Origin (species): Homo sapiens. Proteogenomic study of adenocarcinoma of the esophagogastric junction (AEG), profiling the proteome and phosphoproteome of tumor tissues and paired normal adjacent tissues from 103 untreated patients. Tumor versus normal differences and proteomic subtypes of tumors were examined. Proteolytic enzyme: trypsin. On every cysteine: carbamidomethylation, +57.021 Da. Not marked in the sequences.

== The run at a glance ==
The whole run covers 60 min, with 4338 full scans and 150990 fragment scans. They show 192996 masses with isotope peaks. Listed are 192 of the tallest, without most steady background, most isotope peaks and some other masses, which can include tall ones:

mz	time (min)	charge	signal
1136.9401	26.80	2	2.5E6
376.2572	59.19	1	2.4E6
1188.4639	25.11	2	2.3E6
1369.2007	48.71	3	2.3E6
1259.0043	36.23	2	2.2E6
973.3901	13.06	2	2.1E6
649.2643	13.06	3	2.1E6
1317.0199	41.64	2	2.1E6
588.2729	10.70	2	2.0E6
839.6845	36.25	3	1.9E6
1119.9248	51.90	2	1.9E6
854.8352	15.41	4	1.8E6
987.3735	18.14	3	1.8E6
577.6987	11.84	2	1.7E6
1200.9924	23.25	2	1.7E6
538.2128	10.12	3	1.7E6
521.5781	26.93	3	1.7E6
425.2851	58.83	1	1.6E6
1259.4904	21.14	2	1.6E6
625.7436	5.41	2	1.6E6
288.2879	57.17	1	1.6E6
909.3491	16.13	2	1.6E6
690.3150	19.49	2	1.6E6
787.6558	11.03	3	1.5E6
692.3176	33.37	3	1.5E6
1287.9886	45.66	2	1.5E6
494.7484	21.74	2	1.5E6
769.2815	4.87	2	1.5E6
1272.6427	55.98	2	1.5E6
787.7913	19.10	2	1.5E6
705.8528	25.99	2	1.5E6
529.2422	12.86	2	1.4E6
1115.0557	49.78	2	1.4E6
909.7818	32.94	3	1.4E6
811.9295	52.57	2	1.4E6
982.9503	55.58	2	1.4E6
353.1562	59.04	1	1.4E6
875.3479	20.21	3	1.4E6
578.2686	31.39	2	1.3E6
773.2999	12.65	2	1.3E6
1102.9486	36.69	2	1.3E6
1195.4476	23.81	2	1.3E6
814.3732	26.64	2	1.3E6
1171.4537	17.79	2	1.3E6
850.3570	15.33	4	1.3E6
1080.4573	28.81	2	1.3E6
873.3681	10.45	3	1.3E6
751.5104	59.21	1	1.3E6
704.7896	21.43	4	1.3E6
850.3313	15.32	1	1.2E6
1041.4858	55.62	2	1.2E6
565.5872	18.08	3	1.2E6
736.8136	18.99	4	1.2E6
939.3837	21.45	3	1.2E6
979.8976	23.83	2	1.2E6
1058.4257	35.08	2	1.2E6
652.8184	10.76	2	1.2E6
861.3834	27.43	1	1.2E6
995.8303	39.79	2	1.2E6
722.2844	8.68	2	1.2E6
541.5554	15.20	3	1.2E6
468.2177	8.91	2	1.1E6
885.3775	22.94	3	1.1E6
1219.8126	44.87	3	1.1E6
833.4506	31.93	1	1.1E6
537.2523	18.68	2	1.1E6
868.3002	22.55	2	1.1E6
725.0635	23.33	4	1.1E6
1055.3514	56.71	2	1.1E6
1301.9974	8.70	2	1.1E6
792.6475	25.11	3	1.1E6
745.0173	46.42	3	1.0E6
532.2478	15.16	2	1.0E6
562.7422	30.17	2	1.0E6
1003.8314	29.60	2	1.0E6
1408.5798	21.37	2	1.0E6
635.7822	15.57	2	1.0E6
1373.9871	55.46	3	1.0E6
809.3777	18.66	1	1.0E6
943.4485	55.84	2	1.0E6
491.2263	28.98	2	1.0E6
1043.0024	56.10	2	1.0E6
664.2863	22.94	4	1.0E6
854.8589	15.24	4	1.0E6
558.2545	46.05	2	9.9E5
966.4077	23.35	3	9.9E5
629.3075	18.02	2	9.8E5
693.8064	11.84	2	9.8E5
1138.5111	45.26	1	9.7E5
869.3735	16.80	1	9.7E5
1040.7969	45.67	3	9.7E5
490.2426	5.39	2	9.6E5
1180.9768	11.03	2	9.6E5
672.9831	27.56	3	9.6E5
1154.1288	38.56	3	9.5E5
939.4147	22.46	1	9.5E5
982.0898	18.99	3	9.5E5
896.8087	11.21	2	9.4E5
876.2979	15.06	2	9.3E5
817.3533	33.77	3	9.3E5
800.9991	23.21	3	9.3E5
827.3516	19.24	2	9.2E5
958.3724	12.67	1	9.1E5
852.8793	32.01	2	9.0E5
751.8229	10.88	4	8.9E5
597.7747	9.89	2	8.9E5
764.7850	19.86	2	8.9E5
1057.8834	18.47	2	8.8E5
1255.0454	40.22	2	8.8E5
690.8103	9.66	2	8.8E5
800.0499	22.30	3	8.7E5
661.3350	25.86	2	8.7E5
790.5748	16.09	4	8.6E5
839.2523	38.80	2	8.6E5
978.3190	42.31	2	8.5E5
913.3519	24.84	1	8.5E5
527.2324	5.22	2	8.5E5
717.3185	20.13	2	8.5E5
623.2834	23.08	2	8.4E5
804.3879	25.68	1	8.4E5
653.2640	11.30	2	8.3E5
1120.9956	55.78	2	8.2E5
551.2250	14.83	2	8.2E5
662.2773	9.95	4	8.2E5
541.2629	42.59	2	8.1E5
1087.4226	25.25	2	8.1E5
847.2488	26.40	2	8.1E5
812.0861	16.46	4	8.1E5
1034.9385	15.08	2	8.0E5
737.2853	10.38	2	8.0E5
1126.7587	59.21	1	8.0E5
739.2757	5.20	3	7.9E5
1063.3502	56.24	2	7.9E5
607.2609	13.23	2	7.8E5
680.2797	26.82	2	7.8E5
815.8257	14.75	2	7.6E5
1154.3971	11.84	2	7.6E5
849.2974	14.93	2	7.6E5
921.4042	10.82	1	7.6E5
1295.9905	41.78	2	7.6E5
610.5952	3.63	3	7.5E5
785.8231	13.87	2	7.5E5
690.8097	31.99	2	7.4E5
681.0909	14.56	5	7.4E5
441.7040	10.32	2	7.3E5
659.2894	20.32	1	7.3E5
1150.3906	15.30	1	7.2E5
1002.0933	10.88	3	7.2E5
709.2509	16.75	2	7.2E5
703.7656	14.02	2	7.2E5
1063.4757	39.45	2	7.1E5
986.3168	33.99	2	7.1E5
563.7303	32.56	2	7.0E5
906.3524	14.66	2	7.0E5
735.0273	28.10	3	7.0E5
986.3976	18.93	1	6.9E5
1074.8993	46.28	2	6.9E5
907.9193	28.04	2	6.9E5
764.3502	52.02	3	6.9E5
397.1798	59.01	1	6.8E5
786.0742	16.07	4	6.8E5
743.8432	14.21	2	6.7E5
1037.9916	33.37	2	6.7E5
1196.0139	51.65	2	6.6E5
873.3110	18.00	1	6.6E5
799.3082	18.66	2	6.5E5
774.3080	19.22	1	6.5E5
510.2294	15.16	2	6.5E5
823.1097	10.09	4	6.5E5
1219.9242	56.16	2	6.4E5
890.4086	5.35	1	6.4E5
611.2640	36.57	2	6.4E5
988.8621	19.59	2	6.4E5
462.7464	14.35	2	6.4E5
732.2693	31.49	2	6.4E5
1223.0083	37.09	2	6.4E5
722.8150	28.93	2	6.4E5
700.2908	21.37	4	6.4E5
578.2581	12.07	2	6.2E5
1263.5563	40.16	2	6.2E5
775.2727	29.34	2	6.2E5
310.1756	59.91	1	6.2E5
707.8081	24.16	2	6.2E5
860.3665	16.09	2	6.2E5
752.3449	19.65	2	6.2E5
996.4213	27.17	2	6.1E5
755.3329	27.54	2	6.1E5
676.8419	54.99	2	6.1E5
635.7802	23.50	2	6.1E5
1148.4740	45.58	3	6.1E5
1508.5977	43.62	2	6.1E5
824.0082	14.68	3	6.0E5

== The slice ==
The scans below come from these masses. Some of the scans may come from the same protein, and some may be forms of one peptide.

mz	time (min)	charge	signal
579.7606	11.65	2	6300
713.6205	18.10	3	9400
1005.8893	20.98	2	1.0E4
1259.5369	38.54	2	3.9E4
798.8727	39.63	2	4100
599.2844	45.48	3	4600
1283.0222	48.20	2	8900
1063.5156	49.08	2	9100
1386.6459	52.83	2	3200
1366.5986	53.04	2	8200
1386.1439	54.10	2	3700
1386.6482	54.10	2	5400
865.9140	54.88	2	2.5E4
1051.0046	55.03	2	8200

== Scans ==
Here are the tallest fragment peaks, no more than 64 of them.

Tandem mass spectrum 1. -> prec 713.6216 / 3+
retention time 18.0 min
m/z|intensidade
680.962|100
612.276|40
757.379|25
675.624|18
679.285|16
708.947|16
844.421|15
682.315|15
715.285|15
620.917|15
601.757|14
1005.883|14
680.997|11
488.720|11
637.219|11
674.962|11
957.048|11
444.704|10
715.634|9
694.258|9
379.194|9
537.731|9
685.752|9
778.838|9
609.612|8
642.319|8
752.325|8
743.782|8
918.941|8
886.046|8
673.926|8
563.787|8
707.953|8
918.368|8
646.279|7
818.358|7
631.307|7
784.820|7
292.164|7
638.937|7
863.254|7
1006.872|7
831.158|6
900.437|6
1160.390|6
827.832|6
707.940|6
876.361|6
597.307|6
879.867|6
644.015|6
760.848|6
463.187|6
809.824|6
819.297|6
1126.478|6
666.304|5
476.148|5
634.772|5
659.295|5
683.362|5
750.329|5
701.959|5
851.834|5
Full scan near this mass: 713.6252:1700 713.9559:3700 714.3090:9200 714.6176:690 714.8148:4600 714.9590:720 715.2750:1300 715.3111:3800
First choice: KYDDDIS[+79.9663]PSEDKDTDSTK
Probability correct: 40%
Other candidates: KYDDDISPS[+79.9663]EDKDTDSTK 10%
The peaks do not settle the modification site.
Source protein: Isoform J of Kinesin light chain 1 (KLC1, Q07866-4) (or a close relative), if the peptide is right
Fragment annotation (top candidate): y6 666.304; y17^2 1005.883; b2 292.164; b6 750.329; y12-H3PO4^2 646.279; a3 379.194; precursor-H3PO4^3 680.962; precursor-NH3^3 707.953

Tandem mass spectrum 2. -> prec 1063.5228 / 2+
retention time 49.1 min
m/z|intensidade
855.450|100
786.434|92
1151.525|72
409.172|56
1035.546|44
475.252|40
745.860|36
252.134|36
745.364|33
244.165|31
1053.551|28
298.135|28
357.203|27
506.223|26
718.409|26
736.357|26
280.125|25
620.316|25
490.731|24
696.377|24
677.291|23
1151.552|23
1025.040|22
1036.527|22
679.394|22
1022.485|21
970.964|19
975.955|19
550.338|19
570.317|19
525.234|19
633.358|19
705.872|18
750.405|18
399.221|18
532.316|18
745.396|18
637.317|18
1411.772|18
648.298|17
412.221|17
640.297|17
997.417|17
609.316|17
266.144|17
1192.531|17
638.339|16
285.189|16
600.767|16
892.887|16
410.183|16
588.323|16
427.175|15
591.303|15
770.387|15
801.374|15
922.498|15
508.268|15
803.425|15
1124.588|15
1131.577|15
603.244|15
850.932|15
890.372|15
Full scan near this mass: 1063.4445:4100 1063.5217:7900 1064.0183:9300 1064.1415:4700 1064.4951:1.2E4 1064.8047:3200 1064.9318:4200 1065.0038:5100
First choice: ELEPLGESPHTLSMPTYPK
Probability correct: 20%
Other candidates: FDGPPGQQVQPRFDGVPQR selected as M+1 15%
The fragments do not clearly separate these candidates.
Source protein: Inter-alpha-trypsin inhibitor heavy chain H6 (ITIH6, Q6UXX5), if the peptide is right
Fragment annotation (top candidate): y2 244.165; y4 508.268; y6 736.357

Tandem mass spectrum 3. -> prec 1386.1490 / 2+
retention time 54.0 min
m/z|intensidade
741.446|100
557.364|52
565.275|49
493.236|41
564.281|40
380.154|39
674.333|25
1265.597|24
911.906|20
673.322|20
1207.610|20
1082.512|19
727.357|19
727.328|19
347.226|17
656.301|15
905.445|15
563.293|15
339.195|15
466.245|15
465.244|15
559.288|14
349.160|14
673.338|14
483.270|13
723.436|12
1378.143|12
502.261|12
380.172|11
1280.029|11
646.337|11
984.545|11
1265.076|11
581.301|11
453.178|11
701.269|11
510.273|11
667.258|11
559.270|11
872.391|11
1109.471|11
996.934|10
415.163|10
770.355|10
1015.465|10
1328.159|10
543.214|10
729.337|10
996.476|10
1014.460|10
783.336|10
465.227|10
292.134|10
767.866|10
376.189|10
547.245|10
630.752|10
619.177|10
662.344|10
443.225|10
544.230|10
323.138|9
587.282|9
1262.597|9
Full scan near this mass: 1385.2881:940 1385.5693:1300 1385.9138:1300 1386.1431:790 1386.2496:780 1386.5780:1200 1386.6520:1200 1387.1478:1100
First choice: QNPGLAYGNPYSGIQESSS[+79.9663]PSPLSIK
Probability correct: 75%
Other candidates: QNPGLAYGNPYSGIQES[+79.9663]SSPSPLSIK 5%; QNPGLAYGNPYSGIQESS[+79.9663]SPSPLSIK 5%
The peaks do not settle the modification site.
Source protein: Calcium-binding and coiled-coil domain-containing protein 2 (CALCOCO2, Q13137)
Fragment annotation (top candidate): y3 347.226; y5 557.364; y7 741.446; y10 1082.512; y19^2 1014.460; y24^2 1265.076; b5 510.273; b6 581.301; b12 1262.597; y7-H2O 723.436; y10-H3PO4 984.545; b3-NH3 323.138; b4-NH3 380.154; b5-NH3 493.236; b6-H2O 563.293; b6-NH3 564.281; b7-NH3 727.328; internal PGLAY 502.261; internal PGLAYG 559.288

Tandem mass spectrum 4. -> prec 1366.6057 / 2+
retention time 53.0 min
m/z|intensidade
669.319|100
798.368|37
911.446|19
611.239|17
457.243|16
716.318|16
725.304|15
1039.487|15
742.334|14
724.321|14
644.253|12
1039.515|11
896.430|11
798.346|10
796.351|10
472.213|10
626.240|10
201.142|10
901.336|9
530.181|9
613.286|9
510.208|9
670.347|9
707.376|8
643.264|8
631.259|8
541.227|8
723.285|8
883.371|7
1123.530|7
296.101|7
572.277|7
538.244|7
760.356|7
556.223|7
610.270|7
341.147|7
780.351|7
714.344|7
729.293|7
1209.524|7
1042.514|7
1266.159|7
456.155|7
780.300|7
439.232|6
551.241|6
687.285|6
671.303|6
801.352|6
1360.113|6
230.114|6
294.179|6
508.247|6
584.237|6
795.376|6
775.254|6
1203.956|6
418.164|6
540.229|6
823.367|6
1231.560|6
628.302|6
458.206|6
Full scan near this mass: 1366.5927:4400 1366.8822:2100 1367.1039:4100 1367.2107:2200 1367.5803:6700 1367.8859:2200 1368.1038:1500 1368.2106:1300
First choice: IEGGN[+0.9840]GNVAT[+79.9663]QQNSLEQLEPDYFK
Probability correct: 85%
Other candidates: IEGGNGN[+0.9840]VAT[+79.9663]QQNSLEQLEPDYFK 5%
Source protein: Receptor-binding cancer antigen expressed on SiSo cells (EBAG9, O00559)
Fragment annotation (top candidate): y2 294.179; y3 457.243; y4 572.277; y5 669.319; y6 798.368; y7 911.446; y8 1039.515; b7 643.264; b8 742.334; y3-H2O 439.232; y6-H2O 780.351; b7-NH3 626.240; b8-H2O 724.321; b8-NH3 725.304; b9-H2O 795.376; b9-NH3 796.351; a8 714.344

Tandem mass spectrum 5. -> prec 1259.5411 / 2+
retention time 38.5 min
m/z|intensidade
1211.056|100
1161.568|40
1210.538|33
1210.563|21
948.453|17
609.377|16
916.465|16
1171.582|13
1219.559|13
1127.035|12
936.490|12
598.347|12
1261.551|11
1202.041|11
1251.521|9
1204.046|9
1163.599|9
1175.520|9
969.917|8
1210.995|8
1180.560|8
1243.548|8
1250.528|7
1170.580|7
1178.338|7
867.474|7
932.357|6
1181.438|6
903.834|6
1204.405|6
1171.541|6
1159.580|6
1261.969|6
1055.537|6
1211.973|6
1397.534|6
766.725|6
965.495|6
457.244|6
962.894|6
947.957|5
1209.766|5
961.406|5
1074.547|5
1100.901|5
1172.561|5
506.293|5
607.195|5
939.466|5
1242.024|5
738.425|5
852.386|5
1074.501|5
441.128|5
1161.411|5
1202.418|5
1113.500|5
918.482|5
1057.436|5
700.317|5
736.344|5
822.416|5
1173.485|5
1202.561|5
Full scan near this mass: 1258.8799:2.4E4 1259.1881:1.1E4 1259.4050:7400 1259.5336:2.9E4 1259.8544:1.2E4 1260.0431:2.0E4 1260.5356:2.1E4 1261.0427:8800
First choice: VQRPKEES[+79.9663]SEDENEVS[+79.9663]NILR
Probability correct: 65%
Other candidates: VQRPKEESS[+79.9663]EDENEVS[+79.9663]NILR 20%
The peaks do not settle the modification site.
Source protein: OTU domain-containing protein 4 (OTUD4, Q01804)
Fragment annotation (top candidate): b5 609.377; b6 738.425; b7 867.474; b10 1250.528; y9-H3PO4 1055.537; y10-H3PO4 1170.580; y10-NH3 1251.521; b8-H3PO4 936.490; precursor-H3PO4^2 1210.563

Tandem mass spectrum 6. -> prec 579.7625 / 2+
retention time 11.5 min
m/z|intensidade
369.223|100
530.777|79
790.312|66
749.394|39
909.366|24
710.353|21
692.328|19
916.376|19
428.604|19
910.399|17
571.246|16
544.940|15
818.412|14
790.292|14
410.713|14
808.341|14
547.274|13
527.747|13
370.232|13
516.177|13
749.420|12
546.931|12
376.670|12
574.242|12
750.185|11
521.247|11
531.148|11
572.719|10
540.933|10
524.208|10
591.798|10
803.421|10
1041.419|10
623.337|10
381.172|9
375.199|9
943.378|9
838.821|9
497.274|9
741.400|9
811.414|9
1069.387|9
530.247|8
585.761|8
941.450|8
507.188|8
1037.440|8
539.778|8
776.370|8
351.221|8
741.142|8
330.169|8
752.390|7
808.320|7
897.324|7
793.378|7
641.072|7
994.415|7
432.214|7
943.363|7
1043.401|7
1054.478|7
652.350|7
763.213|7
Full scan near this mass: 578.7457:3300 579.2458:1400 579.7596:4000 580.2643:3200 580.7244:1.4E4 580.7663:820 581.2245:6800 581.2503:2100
First choice: NKS[+79.9663]PPADPPR
Probability correct: 90%
Source protein: Mitotic checkpoint serine/threonine-protein kinase BUB1 beta (BUB1B, O60566)
Fragment annotation: y3 369.223; y6 652.350; y7 749.394; y7^2 375.199; y8 916.376; b4 507.188; b7 790.312; y8-H3PO4 818.412; b7-H3PO4 692.328; precursor-H3PO4^2 530.777; precursor-NH3^2 571.246

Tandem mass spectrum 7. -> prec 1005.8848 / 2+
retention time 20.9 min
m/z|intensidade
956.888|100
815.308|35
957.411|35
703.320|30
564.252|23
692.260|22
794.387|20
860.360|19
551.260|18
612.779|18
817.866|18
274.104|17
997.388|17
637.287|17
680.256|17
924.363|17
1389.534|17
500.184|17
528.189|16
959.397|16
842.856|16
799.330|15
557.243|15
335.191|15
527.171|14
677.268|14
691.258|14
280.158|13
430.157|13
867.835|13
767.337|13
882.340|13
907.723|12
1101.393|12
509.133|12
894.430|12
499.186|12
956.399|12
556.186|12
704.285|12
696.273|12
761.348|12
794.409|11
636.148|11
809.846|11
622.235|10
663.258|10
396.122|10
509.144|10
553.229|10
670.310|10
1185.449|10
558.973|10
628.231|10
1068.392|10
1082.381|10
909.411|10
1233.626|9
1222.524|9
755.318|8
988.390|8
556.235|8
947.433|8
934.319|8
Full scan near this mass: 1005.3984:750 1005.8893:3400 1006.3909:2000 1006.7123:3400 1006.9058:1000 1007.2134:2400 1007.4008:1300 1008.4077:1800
First choice: YDDDIS[+79.9663]PSEDKDTDSTK
Probability correct: 85%
Other candidates: YDDDISPS[+79.9663]EDKDTDSTK 10%
The peaks do not settle the modification site.
Source protein: Isoform J of Kinesin light chain 1 (KLC1, Q07866-4) (or a close relative)
Fragment annotation (top candidate): y3 335.191; y5 551.260; y7 794.387; y8 909.411; y11 1222.524; y12 1389.534; y16^2 924.363; b4 509.144; b5 622.235; y15-H3PO4^2 817.866; b6-H3PO4 691.258; precursor-H3PO4^2 956.888; precursor-NH3^2 997.388

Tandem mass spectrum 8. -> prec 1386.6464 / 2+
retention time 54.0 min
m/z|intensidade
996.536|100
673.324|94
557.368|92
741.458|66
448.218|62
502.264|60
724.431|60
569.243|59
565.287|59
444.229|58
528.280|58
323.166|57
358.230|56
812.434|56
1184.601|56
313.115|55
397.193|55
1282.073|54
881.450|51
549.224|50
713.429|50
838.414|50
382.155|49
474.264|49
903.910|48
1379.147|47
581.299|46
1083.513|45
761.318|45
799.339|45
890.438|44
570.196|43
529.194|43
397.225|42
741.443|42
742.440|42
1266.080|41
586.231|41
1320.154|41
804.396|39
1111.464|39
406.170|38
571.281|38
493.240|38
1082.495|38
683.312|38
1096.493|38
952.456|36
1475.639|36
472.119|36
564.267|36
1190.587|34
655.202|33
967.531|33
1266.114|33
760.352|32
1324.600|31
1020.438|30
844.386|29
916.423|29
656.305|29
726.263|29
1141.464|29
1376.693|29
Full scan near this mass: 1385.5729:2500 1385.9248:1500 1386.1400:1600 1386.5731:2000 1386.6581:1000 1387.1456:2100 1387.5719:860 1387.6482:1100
First choice: QNPGLAYGN[+0.9840]PYSGIQESSS[+79.9663]PSPLSIK
Probability correct: 30%
Other candidates: Q[+0.9840]NPGLAYGNPYSGIQESSS[+79.9663]PSPLSIK 10%; QNPGLAYGNPYSGIQESSS[+79.9663]PSPLSIK selected as M+1 10%; QN[+0.9840]PGLAYGNPYSGIQESSS[+79.9663]PSPLSIK 5%
The extra dalton could be deamidation or an isotope peak.
Source protein: Calcium-binding and coiled-coil domain-containing protein 2 (CALCOCO2, Q13137), if the peptide is right
Fragment annotation (top candidate): y5 557.368; y7 741.458; y10 1082.495; y20^2 1096.493; b6 581.299; b9 916.423; y7-NH3 724.431; y8-H2O 890.438; b5-NH3 493.240; b6-NH3 564.267

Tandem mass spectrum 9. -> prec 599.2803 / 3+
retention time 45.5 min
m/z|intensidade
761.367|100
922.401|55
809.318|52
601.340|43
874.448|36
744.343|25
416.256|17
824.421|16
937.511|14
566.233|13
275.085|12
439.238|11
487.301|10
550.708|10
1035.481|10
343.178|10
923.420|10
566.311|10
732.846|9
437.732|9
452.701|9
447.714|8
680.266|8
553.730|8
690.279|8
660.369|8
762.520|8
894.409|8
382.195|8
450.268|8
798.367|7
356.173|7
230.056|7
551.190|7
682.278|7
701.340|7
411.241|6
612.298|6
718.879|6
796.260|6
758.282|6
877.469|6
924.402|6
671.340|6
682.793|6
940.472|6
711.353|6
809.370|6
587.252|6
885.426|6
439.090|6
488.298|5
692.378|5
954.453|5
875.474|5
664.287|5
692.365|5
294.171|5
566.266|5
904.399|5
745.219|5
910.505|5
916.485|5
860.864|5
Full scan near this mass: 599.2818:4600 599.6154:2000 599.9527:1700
First choice: RLS[+79.9663]ENEIICNALQR
Probability correct: 99%
Source protein: Calcium-binding and coiled-coil domain-containing protein 2 (CALCOCO2, Q13137)
Fragment annotation: y3 416.256; y4 487.301; y5 601.340; y6 761.367; y7 874.448; y7^2 437.732; b4 566.233; b5 680.266; b6 809.318; b7 922.401; b8 1035.481; y6-NH3 744.343; y11-H2O^2 671.340; b6-H3PO4 711.353; b6-H3PO4^2 356.173; b7-H3PO4 824.421; b7-H2O 904.399; b7-H2O^2 452.701; b8-H3PO4 937.511; b11-NH3^2 682.278; a7 894.409

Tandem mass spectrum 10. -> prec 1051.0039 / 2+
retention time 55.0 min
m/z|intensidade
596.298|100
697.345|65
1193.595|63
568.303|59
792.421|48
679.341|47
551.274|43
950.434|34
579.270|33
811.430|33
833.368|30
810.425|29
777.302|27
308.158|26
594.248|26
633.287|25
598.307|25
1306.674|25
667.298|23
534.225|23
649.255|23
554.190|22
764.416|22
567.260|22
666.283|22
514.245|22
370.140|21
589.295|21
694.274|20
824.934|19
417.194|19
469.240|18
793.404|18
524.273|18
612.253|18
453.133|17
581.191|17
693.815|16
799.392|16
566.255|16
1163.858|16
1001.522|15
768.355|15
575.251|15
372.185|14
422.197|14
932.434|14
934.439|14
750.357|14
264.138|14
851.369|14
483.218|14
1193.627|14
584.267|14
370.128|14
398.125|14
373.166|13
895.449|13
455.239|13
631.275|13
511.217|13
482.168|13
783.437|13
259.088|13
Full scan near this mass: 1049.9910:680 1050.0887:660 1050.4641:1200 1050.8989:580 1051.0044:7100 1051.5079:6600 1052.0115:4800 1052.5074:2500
First choice: LS[+79.9663]GDQITLPTTVDYSSVPK
Probability correct: 90%
Source protein: Receptor-binding cancer antigen expressed on SiSo cells (EBAG9, O00559)
Fragment annotation: y11 1193.595; y12 1306.674; y15^2 824.934; b4 453.133; b5 581.191; b6 694.274; b5-H3PO4 483.218; b6-H3PO4 596.298; b7-H3PO4 697.345; b8-H3PO4 810.425; a6 666.283; internal TTVD 417.194; internal PTTVD 514.245

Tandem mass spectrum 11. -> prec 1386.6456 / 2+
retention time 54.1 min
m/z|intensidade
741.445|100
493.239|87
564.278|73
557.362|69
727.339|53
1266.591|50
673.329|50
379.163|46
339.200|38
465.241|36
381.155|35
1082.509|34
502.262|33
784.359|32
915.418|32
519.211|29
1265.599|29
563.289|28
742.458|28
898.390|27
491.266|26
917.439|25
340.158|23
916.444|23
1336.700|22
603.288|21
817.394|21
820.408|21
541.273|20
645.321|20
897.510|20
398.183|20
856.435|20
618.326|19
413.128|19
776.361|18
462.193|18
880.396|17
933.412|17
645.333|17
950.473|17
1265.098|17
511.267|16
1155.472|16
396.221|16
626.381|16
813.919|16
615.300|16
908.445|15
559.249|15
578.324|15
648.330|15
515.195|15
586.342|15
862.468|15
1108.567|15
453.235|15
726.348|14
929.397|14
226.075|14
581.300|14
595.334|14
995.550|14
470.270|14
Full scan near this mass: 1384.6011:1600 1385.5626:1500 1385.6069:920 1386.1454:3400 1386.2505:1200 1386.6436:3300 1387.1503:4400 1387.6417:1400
First choice: QNPGLAYGNPYSGIQESSS[+79.9663]PSPLSIK selected as M+1
Probability correct: 80%
Source protein: Calcium-binding and coiled-coil domain-containing protein 2 (CALCOCO2, Q13137), if the peptide is right
Fragment annotation: y5 557.362; y7 741.445; y8 908.445; y10 1082.509; y16^2 880.396; y24^2 1265.098; b3 340.158; b6 581.300; b9 915.418; y6-H2O 626.381; y9-H3PO4 897.510; b4-H2O 379.163; b5-NH3 493.239; b6-H2O 563.289; b6-NH3 564.278; b7-H2O 726.348; b7-NH3 727.339; b8-NH3 784.359; b9-NH3 898.390; internal PGLA 339.200; internal NPYS 462.193; internal PGLAY 502.262; y24^2 isotope 1265.599

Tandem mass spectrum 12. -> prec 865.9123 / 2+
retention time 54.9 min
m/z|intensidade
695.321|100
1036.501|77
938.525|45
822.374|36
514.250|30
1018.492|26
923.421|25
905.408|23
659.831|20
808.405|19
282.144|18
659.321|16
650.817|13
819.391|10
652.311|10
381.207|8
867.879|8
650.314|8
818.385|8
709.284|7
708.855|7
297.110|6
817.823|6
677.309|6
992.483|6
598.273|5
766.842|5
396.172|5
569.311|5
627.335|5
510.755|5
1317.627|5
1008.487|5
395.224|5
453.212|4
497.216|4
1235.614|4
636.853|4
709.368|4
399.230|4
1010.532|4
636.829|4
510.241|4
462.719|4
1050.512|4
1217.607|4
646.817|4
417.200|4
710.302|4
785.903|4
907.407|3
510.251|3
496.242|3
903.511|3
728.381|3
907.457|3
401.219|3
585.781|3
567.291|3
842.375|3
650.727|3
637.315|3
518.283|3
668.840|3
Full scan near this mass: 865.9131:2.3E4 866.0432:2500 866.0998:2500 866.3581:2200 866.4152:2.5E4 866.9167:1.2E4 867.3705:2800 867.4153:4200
First choice: KLS[+79.9663]GDQITLPTTVDY
Probability correct: 99%
Source protein: Receptor-binding cancer antigen expressed on SiSo cells (EBAG9, O00559)
Fragment annotation: y2 297.110; y3 396.172; y4 497.216; y5 598.273; y6 695.321; y7 808.405; b6 709.284; b7 822.374; b8 923.421; b9 1036.501; b10^2 567.291; y6-H2O 677.309; b8-H2O 905.408; b8-H2O^2 453.212; b9-H3PO4 938.525; b9-H2O 1018.492; b9-NH3^2 510.241; b12-H2O 1317.627; b12-H2O^2 659.321; b12-NH3^2 659.831; b13-H2O^2 708.855; internal TTVD 417.200; internal PTTVD 514.250

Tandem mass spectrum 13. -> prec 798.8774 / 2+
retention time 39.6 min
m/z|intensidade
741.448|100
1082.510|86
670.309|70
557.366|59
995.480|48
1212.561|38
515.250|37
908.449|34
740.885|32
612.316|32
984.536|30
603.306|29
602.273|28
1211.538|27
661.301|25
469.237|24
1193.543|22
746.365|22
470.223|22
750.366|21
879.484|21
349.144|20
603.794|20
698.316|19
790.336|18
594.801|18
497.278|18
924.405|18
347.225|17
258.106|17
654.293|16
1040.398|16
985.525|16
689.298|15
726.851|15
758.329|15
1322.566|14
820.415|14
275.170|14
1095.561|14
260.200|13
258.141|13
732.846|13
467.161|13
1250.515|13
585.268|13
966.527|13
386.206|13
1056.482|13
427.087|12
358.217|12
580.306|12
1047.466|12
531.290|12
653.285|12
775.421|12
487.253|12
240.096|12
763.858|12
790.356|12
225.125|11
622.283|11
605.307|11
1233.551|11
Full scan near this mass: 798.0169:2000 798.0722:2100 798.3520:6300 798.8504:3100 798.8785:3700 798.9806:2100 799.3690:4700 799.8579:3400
First choice: SGIQESSS[+79.9663]PSPLSIK
Probability correct: 95%
Source protein: Calcium-binding and coiled-coil domain-containing protein 2 (CALCOCO2, Q13137)
Fragment annotation: y2 260.200; y3 347.225; y5 557.366; y7 741.448; y8 908.449; y9 995.480; y10 1082.510; y11 1211.538; y12^2 670.309; y13^2 726.851; b3 258.141; b4 386.206; b5 515.250; b6 602.273; b7 689.298; b10 1040.398; b12 1250.515; y10-H3PO4 984.536; y11-H2O 1193.543; y12-NH3 1322.566; y12-H2O^2 661.301; y14-H2O^2 746.365; b8-H3PO4 758.329; a5 487.253; precursor-NH3^2 790.356; internal QE-H2O 240.096; internal QE 258.106

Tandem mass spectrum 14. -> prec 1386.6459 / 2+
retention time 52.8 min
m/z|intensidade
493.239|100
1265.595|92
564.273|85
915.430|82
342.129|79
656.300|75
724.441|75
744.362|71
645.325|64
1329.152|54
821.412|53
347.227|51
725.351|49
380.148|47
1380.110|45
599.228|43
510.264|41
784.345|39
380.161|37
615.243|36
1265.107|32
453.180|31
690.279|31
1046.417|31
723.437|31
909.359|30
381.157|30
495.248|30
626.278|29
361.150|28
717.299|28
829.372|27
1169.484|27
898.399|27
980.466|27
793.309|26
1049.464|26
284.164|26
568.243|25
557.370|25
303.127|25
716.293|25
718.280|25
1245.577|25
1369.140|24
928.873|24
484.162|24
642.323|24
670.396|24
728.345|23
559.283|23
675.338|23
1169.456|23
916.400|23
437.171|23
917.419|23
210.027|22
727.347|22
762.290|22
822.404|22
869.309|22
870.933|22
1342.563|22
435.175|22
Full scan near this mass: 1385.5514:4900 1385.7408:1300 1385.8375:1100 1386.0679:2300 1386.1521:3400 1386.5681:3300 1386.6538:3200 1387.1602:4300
First choice: QNPGLAYGNPYSGIQESSSPS[+79.9663]PLSIK selected as M+1
Probability correct: 80%
Source protein: Calcium-binding and coiled-coil domain-containing protein 2 (CALCOCO2, Q13137), if the peptide is right
Fragment annotation: y3 347.227; y7 821.412; b5 510.264; b7 744.362; b9 915.430; y7-H3PO4 723.437; b5-NH3 493.239; b6-NH3 564.273; b9-NH3 898.399; internal PGLAYG 559.283; y7-H3PO4 isotope 724.441

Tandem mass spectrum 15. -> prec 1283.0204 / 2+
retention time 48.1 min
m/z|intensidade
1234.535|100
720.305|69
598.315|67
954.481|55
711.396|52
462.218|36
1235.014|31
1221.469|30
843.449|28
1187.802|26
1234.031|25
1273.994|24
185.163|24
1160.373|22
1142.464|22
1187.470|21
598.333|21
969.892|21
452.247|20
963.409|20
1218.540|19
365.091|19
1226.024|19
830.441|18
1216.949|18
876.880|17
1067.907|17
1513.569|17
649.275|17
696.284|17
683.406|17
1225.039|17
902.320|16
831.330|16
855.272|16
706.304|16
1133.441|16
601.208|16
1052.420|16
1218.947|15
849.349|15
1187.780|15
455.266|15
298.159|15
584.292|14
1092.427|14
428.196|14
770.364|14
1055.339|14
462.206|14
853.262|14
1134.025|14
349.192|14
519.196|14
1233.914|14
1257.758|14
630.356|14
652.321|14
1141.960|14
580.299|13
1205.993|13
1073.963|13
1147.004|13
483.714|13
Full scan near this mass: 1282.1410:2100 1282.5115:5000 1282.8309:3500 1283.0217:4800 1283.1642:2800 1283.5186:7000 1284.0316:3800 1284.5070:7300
First choice: ALLS[+79.9663]SSGLNEYEEENEEEDAEK
Probability correct: 35%
Other candidates: ALLSSS[+79.9663]GLNEYEEENEEEDAEK 30%; ALLSS[+79.9663]SGLNEYEEENEEEDAEK 20%
The peaks do not settle the modification site.
Source protein: Sodium-dependent glucose transporter 1 (MFSD4B, Q5TF39)
Fragment annotation (top candidate): y4 462.218; y6 720.305; y7 849.349; y8 963.409; y9 1092.427; y10 1221.469; y12 1513.569; b7 696.284; y7-H2O 831.330; y20-H3PO4^2 1141.960; b7-H3PO4 598.315; b8-H3PO4 711.396; b10-H3PO4 954.481; precursor-H3PO4^2 1234.031; precursor-H2O^2 1273.994; y20-H3PO4^2 isotope 1142.464

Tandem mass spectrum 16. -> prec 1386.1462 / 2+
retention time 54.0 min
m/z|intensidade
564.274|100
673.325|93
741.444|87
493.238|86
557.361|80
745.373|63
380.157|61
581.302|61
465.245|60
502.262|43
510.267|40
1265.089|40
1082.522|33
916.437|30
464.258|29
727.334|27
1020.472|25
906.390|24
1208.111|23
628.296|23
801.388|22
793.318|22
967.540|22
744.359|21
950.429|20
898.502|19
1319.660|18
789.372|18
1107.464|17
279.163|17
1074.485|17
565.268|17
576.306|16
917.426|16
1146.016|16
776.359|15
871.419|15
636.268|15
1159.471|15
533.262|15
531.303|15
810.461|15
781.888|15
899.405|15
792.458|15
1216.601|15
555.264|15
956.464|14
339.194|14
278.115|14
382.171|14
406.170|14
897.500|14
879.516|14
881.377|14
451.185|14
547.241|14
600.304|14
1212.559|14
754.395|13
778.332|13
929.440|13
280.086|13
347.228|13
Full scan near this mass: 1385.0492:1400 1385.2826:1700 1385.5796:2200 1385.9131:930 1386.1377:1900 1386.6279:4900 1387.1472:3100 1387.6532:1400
Against scan 13, this peptide measures about 1174.54 Da heavier. Shared peaks include that scan's y3, y5, y7 and y10.
First choice: QNPGLAYGNPYSGIQESSS[+79.9663]PSPLSIK
Probability correct: 80%
Other candidates: QNPGLAYGNPYSGIQESS[+79.9663]SPSPLSIK 5%
The peaks do not settle the modification site.
Source protein: Calcium-binding and coiled-coil domain-containing protein 2 (CALCOCO2, Q13137)
Fragment annotation (top candidate): y3 347.228; y5 557.361; y7 741.444; y10 1082.522; y24^2 1265.089; b5 510.267; b6 581.302; b7 744.359; b8 801.388; y8-H3PO4 810.461; y9-H3PO4 897.500; y16-H2O^2 871.419; b4-NH3 380.157; b5-NH3 493.238; b6-NH3 564.274; b7-NH3 727.334; internal AYGN 406.170; internal PGLAY 502.262

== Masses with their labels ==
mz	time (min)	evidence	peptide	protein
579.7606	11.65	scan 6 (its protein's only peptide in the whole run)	NKS[+79.9663]PPADPPR	BUB1B (rests on one peptide)
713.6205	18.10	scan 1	KYDDDIS[+79.9663]PSEDKDTDSTK (only a guess)	KLC1 (or a close relative), if the peptide is right
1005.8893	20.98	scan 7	YDDDIS[+79.9663]PSEDKDTDSTK (site uncertain)	KLC1 (or a close relative)
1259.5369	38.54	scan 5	VQRPKEES[+79.9663]SEDENEVS[+79.9663]NILR (site uncertain)	OTUD4
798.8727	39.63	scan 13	SGIQESSS[+79.9663]PSPLSIK	CALCOCO2
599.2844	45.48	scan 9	RLS[+79.9663]ENEIICNALQR	CALCOCO2
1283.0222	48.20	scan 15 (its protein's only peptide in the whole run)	ALLS[+79.9663]SSGLNEYEEENEEEDAEK (site uncertain)	MFSD4B (rests on one peptide)
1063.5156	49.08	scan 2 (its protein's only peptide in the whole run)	ELEPLGESPHTLSMPTYPK (only a guess)	ITIH6, if the peptide is right (rests on one peptide)
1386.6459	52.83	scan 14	QNPGLAYGNPYSGIQESSSPS[+79.9663]PLSIK selected as M+1 (uncertain)	CALCOCO2, if the peptide is right
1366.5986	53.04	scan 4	IEGGN[+0.9840]GNVAT[+79.9663]QQNSLEQLEPDYFK	EBAG9
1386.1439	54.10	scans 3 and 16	QNPGLAYGNPYSGIQESSS[+79.9663]PSPLSIK (site uncertain)	CALCOCO2
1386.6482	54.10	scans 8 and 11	QNPGLAYGNPYSGIQESSS[+79.9663]PSPLSIK selected as M+1 (uncertain)	CALCOCO2, if the peptide is right
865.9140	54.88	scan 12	KLS[+79.9663]GDQITLPTTVDY	EBAG9
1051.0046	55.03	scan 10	LS[+79.9663]GDQITLPTTVDYSSVPK	EBAG9

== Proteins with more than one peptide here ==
- Scans 3, 9, 13 and 16: 3 peptides of Calcium-binding and coiled-coil domain-containing protein 2 (CALCOCO2, Q13137). These scans cover residues 313-326 and 370-395 of its 446 residues. Scans 8, 11 and 14 may belong here too.
- Scans 4, 10 and 12: 3 peptides of Receptor-binding cancer antigen expressed on SiSo cells (EBAG9, O00559). These scans cover residues 34-53 and 73-96 of its 213 residues.